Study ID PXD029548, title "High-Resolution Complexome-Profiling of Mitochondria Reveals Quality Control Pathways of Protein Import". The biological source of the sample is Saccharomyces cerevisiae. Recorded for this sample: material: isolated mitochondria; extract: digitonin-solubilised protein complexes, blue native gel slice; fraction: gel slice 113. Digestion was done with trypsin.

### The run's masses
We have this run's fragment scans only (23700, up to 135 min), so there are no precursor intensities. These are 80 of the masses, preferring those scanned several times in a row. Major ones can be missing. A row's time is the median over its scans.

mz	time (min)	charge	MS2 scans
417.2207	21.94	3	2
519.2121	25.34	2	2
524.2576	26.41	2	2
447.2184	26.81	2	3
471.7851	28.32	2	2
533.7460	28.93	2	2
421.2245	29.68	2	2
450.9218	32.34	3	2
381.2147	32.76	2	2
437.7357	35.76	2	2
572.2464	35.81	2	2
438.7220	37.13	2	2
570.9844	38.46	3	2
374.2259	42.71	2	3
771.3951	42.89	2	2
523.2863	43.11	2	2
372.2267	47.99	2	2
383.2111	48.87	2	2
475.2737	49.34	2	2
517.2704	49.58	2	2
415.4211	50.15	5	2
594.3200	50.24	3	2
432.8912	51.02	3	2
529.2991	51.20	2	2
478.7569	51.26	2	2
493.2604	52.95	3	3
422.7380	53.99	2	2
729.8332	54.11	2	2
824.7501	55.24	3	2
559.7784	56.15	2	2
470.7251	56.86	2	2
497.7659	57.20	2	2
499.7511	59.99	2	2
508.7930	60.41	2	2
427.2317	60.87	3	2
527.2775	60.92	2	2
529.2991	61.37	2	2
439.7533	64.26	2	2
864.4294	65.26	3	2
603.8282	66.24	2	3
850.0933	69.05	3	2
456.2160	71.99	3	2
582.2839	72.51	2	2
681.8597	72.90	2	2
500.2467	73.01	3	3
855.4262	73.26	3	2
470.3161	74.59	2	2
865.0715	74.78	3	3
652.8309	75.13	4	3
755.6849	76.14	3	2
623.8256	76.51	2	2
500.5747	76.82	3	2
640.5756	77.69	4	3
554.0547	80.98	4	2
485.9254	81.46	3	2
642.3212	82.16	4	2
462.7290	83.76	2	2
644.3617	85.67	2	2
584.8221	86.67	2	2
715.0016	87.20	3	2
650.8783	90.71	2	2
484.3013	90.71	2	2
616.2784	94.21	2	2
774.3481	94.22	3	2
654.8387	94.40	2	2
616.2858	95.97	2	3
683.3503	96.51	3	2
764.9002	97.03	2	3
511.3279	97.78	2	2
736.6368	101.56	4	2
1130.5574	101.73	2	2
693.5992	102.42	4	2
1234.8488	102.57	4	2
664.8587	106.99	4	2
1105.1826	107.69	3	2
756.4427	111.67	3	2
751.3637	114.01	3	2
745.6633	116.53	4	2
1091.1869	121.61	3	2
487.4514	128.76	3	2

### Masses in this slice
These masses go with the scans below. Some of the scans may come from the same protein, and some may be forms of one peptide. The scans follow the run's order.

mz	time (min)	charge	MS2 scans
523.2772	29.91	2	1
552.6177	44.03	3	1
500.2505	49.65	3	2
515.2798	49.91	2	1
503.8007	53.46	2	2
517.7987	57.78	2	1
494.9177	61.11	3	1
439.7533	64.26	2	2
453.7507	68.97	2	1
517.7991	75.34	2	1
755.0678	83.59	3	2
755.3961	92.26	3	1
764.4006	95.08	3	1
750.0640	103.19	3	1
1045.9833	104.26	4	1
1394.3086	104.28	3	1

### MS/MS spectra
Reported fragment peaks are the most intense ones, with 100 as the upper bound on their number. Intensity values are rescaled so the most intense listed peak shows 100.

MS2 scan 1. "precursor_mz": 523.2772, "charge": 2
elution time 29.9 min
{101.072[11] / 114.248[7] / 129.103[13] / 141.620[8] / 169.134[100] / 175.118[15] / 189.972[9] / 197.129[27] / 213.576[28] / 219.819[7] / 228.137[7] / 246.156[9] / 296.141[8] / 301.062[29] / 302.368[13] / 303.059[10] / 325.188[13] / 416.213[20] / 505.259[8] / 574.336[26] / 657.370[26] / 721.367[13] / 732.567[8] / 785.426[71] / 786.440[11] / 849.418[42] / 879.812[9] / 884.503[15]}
Sequence: PVQM[+15.9949]SQLAR (99%)
Source protein: Mitochondrial 2-methylisocitrate lyase ICL2 (ICL2, Q12031)
Peak assignments: {"101.072": "Q immonium", "169.134": "a2", "175.118": "y1", "197.129": "b2", "246.156": "y2", "325.188": "b3", "416.213": "y7-H2O²⁺", "574.336": "y5", "657.370": "y6-CH4SO", "721.367": "y6", "785.426": "y7-CH4SO", "849.418": "y7"}

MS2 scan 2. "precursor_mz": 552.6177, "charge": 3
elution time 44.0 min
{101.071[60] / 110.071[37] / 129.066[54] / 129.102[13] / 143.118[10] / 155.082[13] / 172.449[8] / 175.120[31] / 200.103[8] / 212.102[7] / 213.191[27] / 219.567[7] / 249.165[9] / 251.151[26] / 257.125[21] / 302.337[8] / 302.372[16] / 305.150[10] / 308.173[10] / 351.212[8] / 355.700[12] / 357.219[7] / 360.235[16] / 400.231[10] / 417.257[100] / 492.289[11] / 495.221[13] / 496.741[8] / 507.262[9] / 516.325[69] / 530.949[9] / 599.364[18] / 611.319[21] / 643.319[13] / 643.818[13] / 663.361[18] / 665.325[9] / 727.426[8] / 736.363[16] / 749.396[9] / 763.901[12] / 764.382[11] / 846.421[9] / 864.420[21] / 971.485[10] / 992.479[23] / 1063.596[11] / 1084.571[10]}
Sequence: GAAGIHLEDQM[+15.9949]VGGKR selected as M+1 (99%)
Source protein: Mitochondrial 2-methylisocitrate lyase ICL2 (ICL2, Q12031)
Peak assignments: {"101.071": "a2", "110.071": "H immonium", "129.066": "b2", "175.120": "y1", "200.103": "b3", "251.151": "int. IH", "257.125": "b4", "308.173": "int. GIH", "360.235": "y3", "400.231": "y4-NH3", "417.257": "y4", "495.221": "int. HLED", "496.741": "b10²⁺", "507.262": "b6", "516.325": "y5", "530.949": "prec-CH4SO³⁺", "599.364": "y6-CH4SO", "611.319": "y11-CH4SO²⁺", "643.319": "y11²⁺", "643.818": "y11²⁺ isotope", "663.361": "y6", "727.426": "y7-CH4SO", "749.396": "b8", "864.420": "b9", "971.485": "y9-CH4SO", "992.479": "b10", "1084.571": "y10-CH4SO"}

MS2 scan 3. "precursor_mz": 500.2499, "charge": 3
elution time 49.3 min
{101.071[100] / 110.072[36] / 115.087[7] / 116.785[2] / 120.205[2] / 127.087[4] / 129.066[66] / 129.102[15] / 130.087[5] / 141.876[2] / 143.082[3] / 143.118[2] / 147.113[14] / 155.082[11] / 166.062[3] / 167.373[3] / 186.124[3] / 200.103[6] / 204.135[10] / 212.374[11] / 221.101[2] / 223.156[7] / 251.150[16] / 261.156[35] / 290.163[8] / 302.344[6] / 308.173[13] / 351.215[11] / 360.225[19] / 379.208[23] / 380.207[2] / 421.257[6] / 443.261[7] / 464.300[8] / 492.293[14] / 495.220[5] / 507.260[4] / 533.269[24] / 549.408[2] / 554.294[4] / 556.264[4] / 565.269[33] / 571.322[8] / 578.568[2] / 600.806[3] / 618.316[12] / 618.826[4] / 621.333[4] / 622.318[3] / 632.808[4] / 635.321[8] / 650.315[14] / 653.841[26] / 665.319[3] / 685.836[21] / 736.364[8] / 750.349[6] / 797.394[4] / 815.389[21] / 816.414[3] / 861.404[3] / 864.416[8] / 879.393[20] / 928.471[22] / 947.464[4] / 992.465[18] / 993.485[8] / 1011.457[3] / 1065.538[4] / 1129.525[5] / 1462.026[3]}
Sequence: GAAGIHLEDQM[+15.9949]VGGK (99%)
Source protein: Mitochondrial 2-methylisocitrate lyase ICL2 (ICL2, Q12031)
Peak assignments: {"101.071": "a2", "110.072": "H immonium", "115.087": "int. AA-CO", "129.066": "b2", "129.102": "y1-H2O", "130.087": "y1-NH3", "143.082": "int. AA", "147.113": "y1", "186.124": "y2-H2O", "200.103": "b3", "204.135": "y2", "223.156": "int. IH-CO", "251.150": "int. IH", "261.156": "y3", "308.173": "int. GIH", "360.225": "y4", "379.208": "int. AGIH", "421.257": "int. GIHL", "443.261": "y5-CH4SO", "495.220": "int. HLED", "507.260": "b6", "533.269": "y10-CH4SO²⁺", "556.264": "y10-H2O²⁺", "565.269": "y10²⁺", "571.322": "y6-CH4SO", "635.321": "y6", "650.315": "y12²⁺", "653.841": "y13-CH4SO²⁺", "685.836": "y13²⁺", "750.349": "y7", "815.389": "y8-CH4SO", "864.416": "b9", "879.393": "y8", "928.471": "y9-CH4SO", "992.465": "b10", "1065.538": "y10-CH4SO", "1129.525": "y10"}

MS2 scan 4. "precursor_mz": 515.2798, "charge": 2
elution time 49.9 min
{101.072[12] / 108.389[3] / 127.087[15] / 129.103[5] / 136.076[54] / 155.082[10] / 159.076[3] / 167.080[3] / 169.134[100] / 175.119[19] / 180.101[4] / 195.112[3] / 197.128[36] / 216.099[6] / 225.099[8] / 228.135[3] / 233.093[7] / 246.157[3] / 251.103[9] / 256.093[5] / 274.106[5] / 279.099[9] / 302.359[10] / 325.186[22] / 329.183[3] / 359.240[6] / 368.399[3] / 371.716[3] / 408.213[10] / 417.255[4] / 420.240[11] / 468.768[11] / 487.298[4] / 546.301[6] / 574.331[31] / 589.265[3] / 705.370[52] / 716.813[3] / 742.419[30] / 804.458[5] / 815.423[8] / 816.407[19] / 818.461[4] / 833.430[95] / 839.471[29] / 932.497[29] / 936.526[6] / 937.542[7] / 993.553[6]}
Compared with scan 1, the neutral mass is about 15.99 Da lighter. Shared peaks include that scan's b2, b3, y1, y2 and y5. Shifted by that mass: that scan's y6 to 705.370, y7 to 833.430.
Sequence: PVQMSQLAR (99%)
Source protein: Mitochondrial 2-methylisocitrate lyase ICL2 (ICL2, Q12031)
Peak assignments: {"101.072": "Q immonium", "169.134": "a2", "175.119": "y1", "197.128": "b2", "216.099": "int. SQ", "228.135": "int. VQ", "246.157": "y2", "325.186": "b3", "329.183": "int. SQL", "359.240": "y3", "408.213": "y7-H2O²⁺", "487.298": "y4", "574.331": "y5", "705.370": "y6", "815.423": "y7-H2O", "816.407": "y7-NH3", "833.430": "y7", "932.497": "y8"}

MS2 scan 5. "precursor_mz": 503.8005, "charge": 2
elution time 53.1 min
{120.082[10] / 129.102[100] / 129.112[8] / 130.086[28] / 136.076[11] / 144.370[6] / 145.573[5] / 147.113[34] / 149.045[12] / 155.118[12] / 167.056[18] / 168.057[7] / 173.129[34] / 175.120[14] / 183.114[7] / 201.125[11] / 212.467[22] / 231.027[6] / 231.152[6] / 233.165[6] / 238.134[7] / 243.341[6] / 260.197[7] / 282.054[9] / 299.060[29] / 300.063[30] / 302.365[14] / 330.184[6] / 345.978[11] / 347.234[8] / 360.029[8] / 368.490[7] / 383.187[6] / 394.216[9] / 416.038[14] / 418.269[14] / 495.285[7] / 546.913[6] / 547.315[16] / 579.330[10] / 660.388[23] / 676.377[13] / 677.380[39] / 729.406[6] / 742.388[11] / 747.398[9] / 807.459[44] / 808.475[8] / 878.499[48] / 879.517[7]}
Sequence: KAFLEASIK (99%)
Source protein: Mitochondrial 2-methylisocitrate lyase ICL2 (ICL2, Q12031)
Peak assignments: {"120.082": "F immonium", "129.102": "y1-H2O", "130.086": "y1-NH3", "147.113": "y1", "183.114": "b2-NH3", "201.125": "y4-NH3²⁺", "260.197": "y2", "330.184": "b3-NH3", "347.234": "y3", "418.269": "y4", "495.285": "prec-NH3²⁺", "547.315": "y5", "660.388": "y6", "729.406": "b7-H2O", "747.398": "b7", "807.459": "y7", "878.499": "y8"}

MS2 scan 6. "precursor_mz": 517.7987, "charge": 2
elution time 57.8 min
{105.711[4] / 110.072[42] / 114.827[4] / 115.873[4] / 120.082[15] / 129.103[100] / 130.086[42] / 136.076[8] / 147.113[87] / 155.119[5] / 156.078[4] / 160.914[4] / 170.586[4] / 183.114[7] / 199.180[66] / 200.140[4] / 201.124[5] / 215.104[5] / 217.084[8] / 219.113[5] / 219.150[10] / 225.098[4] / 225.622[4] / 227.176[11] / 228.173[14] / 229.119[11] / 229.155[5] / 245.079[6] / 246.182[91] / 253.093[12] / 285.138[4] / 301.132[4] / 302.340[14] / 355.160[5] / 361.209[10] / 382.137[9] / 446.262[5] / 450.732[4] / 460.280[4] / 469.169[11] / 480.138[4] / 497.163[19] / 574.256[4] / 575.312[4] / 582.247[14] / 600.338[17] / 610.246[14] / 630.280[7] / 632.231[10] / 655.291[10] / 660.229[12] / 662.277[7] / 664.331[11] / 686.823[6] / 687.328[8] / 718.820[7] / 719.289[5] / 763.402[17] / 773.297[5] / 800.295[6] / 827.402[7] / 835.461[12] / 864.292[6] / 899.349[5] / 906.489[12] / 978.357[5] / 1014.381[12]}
Relative to scan 5, the neutral mass is about 28.00 Da heavier. Recurring here: scan 5's y1. Moved by the same mass: that scan's y4 to 446.262, y5 to 575.312, y7 to 835.461, y8 to 906.489.
Sequence: KAFLEAS[+27.9949]IK (85%)
Source protein: Mitochondrial 2-methylisocitrate lyase ICL2 (ICL2, Q12031)
Peak assignments: {"120.082": "F immonium", "129.103": "y1-H2O", "130.086": "y1-NH3", "147.113": "y1", "183.114": "b2-NH3", "200.140": "b2", "446.262": "y4", "575.312": "y5", "835.461": "y7", "906.489": "y8"}

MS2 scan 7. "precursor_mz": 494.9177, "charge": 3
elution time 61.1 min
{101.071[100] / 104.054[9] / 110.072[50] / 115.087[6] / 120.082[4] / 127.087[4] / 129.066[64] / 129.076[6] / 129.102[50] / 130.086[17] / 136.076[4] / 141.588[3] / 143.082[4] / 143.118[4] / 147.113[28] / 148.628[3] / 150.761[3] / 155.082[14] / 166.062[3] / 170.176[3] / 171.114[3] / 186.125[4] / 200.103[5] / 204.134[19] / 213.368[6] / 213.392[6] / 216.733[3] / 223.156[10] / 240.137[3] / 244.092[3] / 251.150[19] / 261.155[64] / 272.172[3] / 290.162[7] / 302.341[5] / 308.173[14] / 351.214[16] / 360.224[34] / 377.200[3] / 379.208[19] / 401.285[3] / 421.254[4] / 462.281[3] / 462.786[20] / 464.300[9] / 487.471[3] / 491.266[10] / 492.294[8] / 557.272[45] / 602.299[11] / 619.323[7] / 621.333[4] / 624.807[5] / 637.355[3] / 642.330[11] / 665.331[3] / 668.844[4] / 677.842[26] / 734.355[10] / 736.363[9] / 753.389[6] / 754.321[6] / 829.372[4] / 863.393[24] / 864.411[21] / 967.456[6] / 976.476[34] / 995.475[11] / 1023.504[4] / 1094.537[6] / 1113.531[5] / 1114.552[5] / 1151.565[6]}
Relative to scan 3, the neutral mass is about 16.00 Da lighter. The peaks in common include scan 3's b2, b3, y1, y2, y3 and y4. Moved by the same mass, divided by the ion's charge: that scan's y6 to 619.323, y7 to 734.355, y8 to 863.393, y10 to 1113.531, y10²⁺ to 557.272.
Sequence: GAAGIHLEDQMVGGK (99%)
Source protein: Mitochondrial 2-methylisocitrate lyase ICL2 (ICL2, Q12031)
Peak assignments: {"101.071": "a2", "104.054": "M immonium", "110.072": "H immonium", "115.087": "int. AA-CO", "129.066": "b2", "129.102": "y1-H2O", "130.086": "y1-NH3", "143.082": "int. AA", "143.118": "int. GI-CO", "147.113": "y1", "171.114": "int. GI", "186.125": "y2-H2O", "200.103": "b3", "204.134": "y2", "223.156": "int. IH-CO", "244.092": "int. DQ", "251.150": "int. IH", "261.155": "y3", "308.173": "int. GIH", "360.224": "y4", "379.208": "int. AGIH", "421.254": "int. GIHL", "491.266": "y5", "557.272": "y10²⁺", "602.299": "y6-NH3", "619.323": "y6", "642.330": "y12²⁺", "668.844": "y13-H2O²⁺", "677.842": "y13²⁺", "734.355": "y7", "863.393": "y8", "976.476": "y9", "1113.531": "y10"}

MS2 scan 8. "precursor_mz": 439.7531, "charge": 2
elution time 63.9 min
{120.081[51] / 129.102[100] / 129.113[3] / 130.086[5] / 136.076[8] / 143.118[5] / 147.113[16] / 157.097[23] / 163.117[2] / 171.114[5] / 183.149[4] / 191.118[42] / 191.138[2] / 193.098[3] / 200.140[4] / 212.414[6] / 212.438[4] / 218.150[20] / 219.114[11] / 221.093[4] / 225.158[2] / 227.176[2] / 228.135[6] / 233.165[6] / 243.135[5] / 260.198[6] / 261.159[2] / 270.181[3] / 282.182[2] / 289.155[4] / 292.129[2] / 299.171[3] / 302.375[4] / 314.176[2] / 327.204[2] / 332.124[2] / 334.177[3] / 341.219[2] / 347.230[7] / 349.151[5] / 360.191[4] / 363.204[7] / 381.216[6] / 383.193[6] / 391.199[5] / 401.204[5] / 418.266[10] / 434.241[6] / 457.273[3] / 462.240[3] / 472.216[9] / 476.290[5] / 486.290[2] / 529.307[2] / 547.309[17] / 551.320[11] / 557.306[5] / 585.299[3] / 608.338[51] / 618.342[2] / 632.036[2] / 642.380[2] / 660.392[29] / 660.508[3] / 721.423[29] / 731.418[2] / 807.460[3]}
Relative to scan 5, this peptide measures about 128.09 Da lighter. The peaks in common include that scan's y1, y2, y3, y4, y5, y6 and y7.
Sequence: AFLEASIK (99%)
Source protein: Mitochondrial 2-methylisocitrate lyase ICL2 (ICL2, Q12031)
Peak assignments: {"120.081": "F immonium", "129.102": "y1-H2O", "130.086": "y1-NH3", "147.113": "y1", "191.118": "a2", "219.114": "b2", "260.198": "y2", "347.230": "y3", "401.204": "int. LEAS", "418.266": "y4", "547.309": "y5", "642.380": "y6-H2O", "660.392": "y6", "807.460": "y7"}

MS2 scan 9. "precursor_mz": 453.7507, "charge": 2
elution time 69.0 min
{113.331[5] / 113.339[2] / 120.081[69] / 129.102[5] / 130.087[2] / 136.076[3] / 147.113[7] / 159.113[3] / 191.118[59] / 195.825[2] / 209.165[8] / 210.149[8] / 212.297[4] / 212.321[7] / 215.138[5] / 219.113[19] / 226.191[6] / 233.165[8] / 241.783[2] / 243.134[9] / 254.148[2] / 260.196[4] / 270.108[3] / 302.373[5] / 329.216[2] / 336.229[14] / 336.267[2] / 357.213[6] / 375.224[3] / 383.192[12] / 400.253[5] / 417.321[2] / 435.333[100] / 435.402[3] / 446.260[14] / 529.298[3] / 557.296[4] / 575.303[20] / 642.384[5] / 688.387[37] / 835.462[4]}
Relative to scan 8, this peptide measures about 28.00 Da heavier. Recurring here: that scan's b2, y1 and y2. Moved by the same mass: scan 8's y3 to 375.224, y4 to 446.260, y5 to 575.303, y6 to 688.387, y7 to 835.462.
Sequence: AFLEAS[+27.9949]IK (90%)
Source protein: Mitochondrial 2-methylisocitrate lyase ICL2 (ICL2, Q12031)
Peak assignments: {"120.081": "F immonium", "129.102": "y1-H2O", "130.087": "y1-NH3", "147.113": "y1", "191.118": "a2", "215.138": "int. LE-CO", "219.113": "b2", "243.134": "int. LE", "260.196": "y2", "357.213": "y3-H2O", "375.224": "y3", "446.260": "y4", "557.296": "y5-H2O", "575.303": "y5", "688.387": "y6", "835.462": "y7"}

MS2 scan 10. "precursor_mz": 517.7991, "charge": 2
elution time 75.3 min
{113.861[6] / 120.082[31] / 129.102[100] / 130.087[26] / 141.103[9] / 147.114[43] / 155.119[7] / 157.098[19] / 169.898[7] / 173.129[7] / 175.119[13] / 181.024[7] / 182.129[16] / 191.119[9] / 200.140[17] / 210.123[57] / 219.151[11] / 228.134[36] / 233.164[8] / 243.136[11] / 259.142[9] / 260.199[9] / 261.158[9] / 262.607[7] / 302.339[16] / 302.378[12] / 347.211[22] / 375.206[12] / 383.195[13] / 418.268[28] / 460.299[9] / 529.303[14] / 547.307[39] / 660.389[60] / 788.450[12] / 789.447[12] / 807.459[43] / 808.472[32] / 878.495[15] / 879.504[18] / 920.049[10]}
Against scan 5, this peptide measures about 28.00 Da heavier. The peaks in common include that scan's y1, y2, y4, y5, y6, y7 and y8.
Sequence: [+27.9949]-KAFLEASIK (85%)
Source protein: Mitochondrial 2-methylisocitrate lyase ICL2 (ICL2, Q12031)
Peak assignments: {"120.082": "F immonium", "129.102": "a1", "130.087": "y1-NH3", "147.114": "y1", "157.098": "b1", "200.140": "a2", "210.123": "b2-H2O", "228.134": "b2", "233.164": "int. FL-CO", "243.136": "int. LE", "260.199": "y2", "261.158": "int. FL", "347.211": "a3", "375.206": "b3", "418.268": "y4", "529.303": "y5-H2O", "547.307": "y5", "660.389": "y6", "789.447": "y7-H2O", "807.459": "y7", "878.495": "y8"}

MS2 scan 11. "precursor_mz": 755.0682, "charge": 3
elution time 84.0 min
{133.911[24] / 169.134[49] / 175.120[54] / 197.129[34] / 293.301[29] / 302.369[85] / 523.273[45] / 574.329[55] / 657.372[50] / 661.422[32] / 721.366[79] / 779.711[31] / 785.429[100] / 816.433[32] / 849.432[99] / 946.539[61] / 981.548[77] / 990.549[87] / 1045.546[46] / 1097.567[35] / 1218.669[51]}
Against scan 1, this peptide measures about 1217.64 Da heavier. Recurring here: that scan's y1, y5 and y7.
Sequence: NGTPLHTLGVIDPVQM[+15.9949]SQLAR (90%)
Source protein: Mitochondrial 2-methylisocitrate lyase ICL2 (ICL2, Q12031)
Peak assignments: {"169.134": "int. PV-CO", "175.120": "y1", "197.129": "int. PV", "523.273": "y9²⁺", "574.329": "y5", "657.372": "y6-CH4SO", "721.366": "b7", "785.429": "y7-CH4SO", "816.433": "b8-H2O", "849.432": "y7", "981.548": "y9-CH4SO", "990.549": "b10", "1045.546": "y9", "1218.669": "b12"}

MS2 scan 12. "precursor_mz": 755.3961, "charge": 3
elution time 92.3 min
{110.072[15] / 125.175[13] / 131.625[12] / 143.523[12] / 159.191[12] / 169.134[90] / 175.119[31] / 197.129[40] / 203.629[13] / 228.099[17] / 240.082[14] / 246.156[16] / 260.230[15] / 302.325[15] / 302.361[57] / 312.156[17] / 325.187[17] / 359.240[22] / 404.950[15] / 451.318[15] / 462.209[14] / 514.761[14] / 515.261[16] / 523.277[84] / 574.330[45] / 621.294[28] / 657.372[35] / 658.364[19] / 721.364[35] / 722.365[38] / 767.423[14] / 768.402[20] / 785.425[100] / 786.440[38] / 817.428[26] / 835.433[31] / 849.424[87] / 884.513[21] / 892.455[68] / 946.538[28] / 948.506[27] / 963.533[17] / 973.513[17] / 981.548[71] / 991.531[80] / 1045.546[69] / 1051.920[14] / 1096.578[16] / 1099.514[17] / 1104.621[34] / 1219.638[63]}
Against scan 11, this peptide measures about 0.98 Da heavier. The peaks in common include scan 11's y1, y5, y7, y9 and y9²⁺. Moved by the same mass: that scan's b10 to 991.531, b12 to 1219.638.
Sequence: N[+0.9840]GTPLHTLGVIDPVQM[+15.9949]SQLAR (95%)
Source protein: Mitochondrial 2-methylisocitrate lyase ICL2 (ICL2, Q12031)
Peak assignments: {"110.072": "H immonium", "169.134": "int. PV-CO", "175.119": "y1", "197.129": "int. PV", "246.156": "y2", "312.156": "int. DPV", "325.187": "int. PVQ", "359.240": "y3", "514.761": "y9-NH3²⁺", "515.261": "y9-NH3²⁺ isotope", "523.277": "y9²⁺", "574.330": "y5", "621.294": "b6", "657.372": "y6-CH4SO", "721.364": "y6", "785.425": "y7-CH4SO", "817.428": "b8-H2O", "835.433": "b8", "849.424": "y7", "892.455": "b9", "948.506": "y8", "963.533": "a10", "973.513": "b10-H2O", "981.548": "y9-CH4SO", "991.531": "b10", "1045.546": "y9", "1096.578": "y10-CH4SO", "1219.638": "b12"}

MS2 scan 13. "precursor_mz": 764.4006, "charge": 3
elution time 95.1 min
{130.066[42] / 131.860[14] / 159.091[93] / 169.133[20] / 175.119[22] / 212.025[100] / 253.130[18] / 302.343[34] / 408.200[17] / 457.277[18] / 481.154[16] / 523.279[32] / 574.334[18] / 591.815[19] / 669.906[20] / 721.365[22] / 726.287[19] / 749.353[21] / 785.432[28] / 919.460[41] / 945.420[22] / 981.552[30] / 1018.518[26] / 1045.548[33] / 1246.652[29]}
Sequence: [+27.9949]-NGTPLHTLGVIDPVQM[+15.9949]SQLAR (20%); else NGTPLHT[+27.9949]LGVIDPVQM[+15.9949]SQLAR (5%); else NGT[+27.9949]PLHTLGVIDPVQM[+15.9949]SQLAR (5%)
Localization is not certain.
Source protein: Mitochondrial 2-methylisocitrate lyase ICL2 (ICL2, Q12031), if the peptide is right
Peak assignments, taking the likeliest candidate: {"175.119": "y1", "523.279": "y9²⁺", "574.334": "y5", "721.365": "y6", "749.353": "b7", "919.460": "b9", "981.552": "y9-CH4SO", "1018.518": "b10", "1045.548": "y9", "1246.652": "b12"}

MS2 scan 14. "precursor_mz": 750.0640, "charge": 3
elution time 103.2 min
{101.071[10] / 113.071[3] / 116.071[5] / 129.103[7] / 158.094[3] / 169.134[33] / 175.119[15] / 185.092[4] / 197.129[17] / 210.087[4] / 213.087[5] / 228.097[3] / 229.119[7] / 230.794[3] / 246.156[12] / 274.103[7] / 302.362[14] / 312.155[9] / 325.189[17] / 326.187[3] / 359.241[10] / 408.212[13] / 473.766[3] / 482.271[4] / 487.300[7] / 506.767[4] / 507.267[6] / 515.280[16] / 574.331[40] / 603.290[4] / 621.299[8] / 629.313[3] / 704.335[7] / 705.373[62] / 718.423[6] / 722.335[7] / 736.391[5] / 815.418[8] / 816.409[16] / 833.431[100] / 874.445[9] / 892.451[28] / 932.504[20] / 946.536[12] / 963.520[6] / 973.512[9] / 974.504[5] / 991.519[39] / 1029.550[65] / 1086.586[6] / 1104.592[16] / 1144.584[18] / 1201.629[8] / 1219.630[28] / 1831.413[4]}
Relative to scan 12, the neutral mass is about 16.00 Da lighter. The peaks in common include scan 12's b6, b9, b10, b12, y1, y2, y3 and y5. Moved by the same mass, divided by the ion's charge: that scan's y6 to 705.373, y7 to 833.431, y8 to 932.504, y9 to 1029.550, y9²⁺ to 515.280.
Sequence: N[+0.9840]GTPLHTLGVIDPVQMSQLAR (98%)
Source protein: Mitochondrial 2-methylisocitrate lyase ICL2 (ICL2, Q12031)
Peak assignments: {"101.071": "Q immonium", "158.094": "y1-NH3", "169.134": "int. PV-CO", "175.119": "y1", "185.092": "int. DP-CO", "197.129": "int. PV", "213.087": "int. DP", "229.119": "int. ID", "246.156": "y2", "274.103": "b3", "312.155": "int. DPV", "325.189": "int. PVQ", "359.241": "y3", "408.212": "y7-H2O²⁺", "487.300": "y4", "506.767": "y9-NH3²⁺", "515.280": "y9²⁺", "574.331": "y5", "603.290": "b6-H2O", "621.299": "b6", "704.335": "b7-H2O", "705.373": "y6", "815.418": "y7-H2O", "816.409": "y7-NH3", "833.431": "y7", "874.445": "b9-H2O", "892.451": "b9", "932.504": "y8", "963.520": "a10", "973.512": "b10-H2O", "974.504": "b10-NH3", "991.519": "b10", "1029.550": "y9", "1086.586": "b11-H2O", "1144.584": "y10", "1201.629": "b12-H2O", "1219.630": "b12"}

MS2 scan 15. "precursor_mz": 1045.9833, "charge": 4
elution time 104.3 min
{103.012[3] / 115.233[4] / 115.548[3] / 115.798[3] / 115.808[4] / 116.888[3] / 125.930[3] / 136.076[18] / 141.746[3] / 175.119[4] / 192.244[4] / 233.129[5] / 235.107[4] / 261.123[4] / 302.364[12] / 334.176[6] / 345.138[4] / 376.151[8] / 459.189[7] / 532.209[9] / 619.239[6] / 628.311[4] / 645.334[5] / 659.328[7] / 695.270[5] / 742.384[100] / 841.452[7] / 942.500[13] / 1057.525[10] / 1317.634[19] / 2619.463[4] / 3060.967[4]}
Sequence: VAYISGWAC[+57.0215]SSTLVGSTNEVSPDFGDYPYDTVPNQVER (60%)
Source protein: Mitochondrial 2-methylisocitrate lyase ICL2 (ICL2, Q12031), if the peptide is right
Peak assignments: {"136.076": "Y immonium", "175.119": "y1", "233.129": "int. YP-CO", "235.107": "int. AY", "261.123": "int. YP", "334.176": "b3", "345.138": "int. TNE", "376.151": "int. DYP", "645.334": "y5", "659.328": "y11²⁺", "695.270": "int. PDFGDY", "742.384": "y6", "841.452": "y7", "942.500": "y8", "1057.525": "y9", "1317.634": "y11"}

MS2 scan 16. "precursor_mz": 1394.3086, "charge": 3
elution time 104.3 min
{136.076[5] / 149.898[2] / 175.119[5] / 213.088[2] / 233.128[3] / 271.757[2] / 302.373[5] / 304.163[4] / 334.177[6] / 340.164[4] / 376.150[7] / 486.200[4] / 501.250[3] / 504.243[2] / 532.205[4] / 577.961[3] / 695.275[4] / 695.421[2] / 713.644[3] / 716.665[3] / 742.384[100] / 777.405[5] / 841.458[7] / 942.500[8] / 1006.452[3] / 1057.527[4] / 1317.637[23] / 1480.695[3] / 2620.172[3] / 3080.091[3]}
Sequence: VAYISGWAC[+57.0215]SSTLVGSTNEVSPDFGDYPYDTVPNQVER (90%)
Source protein: Mitochondrial 2-methylisocitrate lyase ICL2 (ICL2, Q12031)
Peak assignments: {"136.076": "Y immonium", "175.119": "y1", "213.088": "int. PD", "304.163": "y2", "334.177": "b3", "340.164": "int. PNQ", "376.150": "int. DYP", "532.205": "int. PDFGD", "742.384": "y6", "777.405": "b7", "841.458": "y7", "942.500": "y8", "1006.452": "y17²⁺", "1057.527": "y9", "1317.637": "y11", "1480.695": "y12"}

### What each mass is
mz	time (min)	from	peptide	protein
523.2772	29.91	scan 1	PVQM[+15.9949]SQLAR	ICL2
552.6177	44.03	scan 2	GAAGIHLEDQM[+15.9949]VGGKR selected as M+1	ICL2
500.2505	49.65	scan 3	GAAGIHLEDQM[+15.9949]VGGK	ICL2
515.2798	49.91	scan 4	PVQMSQLAR	ICL2
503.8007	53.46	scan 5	KAFLEASIK	ICL2
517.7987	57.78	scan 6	KAFLEAS[+27.9949]IK	ICL2
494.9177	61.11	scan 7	GAAGIHLEDQMVGGK	ICL2
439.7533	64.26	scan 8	AFLEASIK	ICL2
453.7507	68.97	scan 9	AFLEAS[+27.9949]IK	ICL2
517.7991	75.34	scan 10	[+27.9949]-KAFLEASIK	ICL2
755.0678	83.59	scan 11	NGTPLHTLGVIDPVQM[+15.9949]SQLAR	ICL2
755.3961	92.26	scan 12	N[+0.9840]GTPLHTLGVIDPVQM[+15.9949]SQLAR	ICL2
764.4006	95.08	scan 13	[+27.9949]-NGTPLHTLGVIDPVQM[+15.9949]SQLAR (only a guess)	ICL2, if the peptide is right
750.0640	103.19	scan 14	N[+0.9840]GTPLHTLGVIDPVQMSQLAR	ICL2
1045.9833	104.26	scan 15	VAYISGWAC[+57.0215]SSTLVGSTNEVSPDFGDYPYDTVPNQVER (uncertain)	ICL2, if the peptide is right
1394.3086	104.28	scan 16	VAYISGWAC[+57.0215]SSTLVGSTNEVSPDFGDYPYDTVPNQVER	ICL2

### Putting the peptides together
- Scans 1, 2, 3, 4, 5, 6, 7, 8, 9, 10, 11, 12, 14 and 16: 7 peptides of Mitochondrial 2-methylisocitrate lyase ICL2 (ICL2, Q12031). These scans cover residues 104-124, 130-167, 178-186 and 222-237 of its 575 residues. Scans 13 and 15 may belong here too.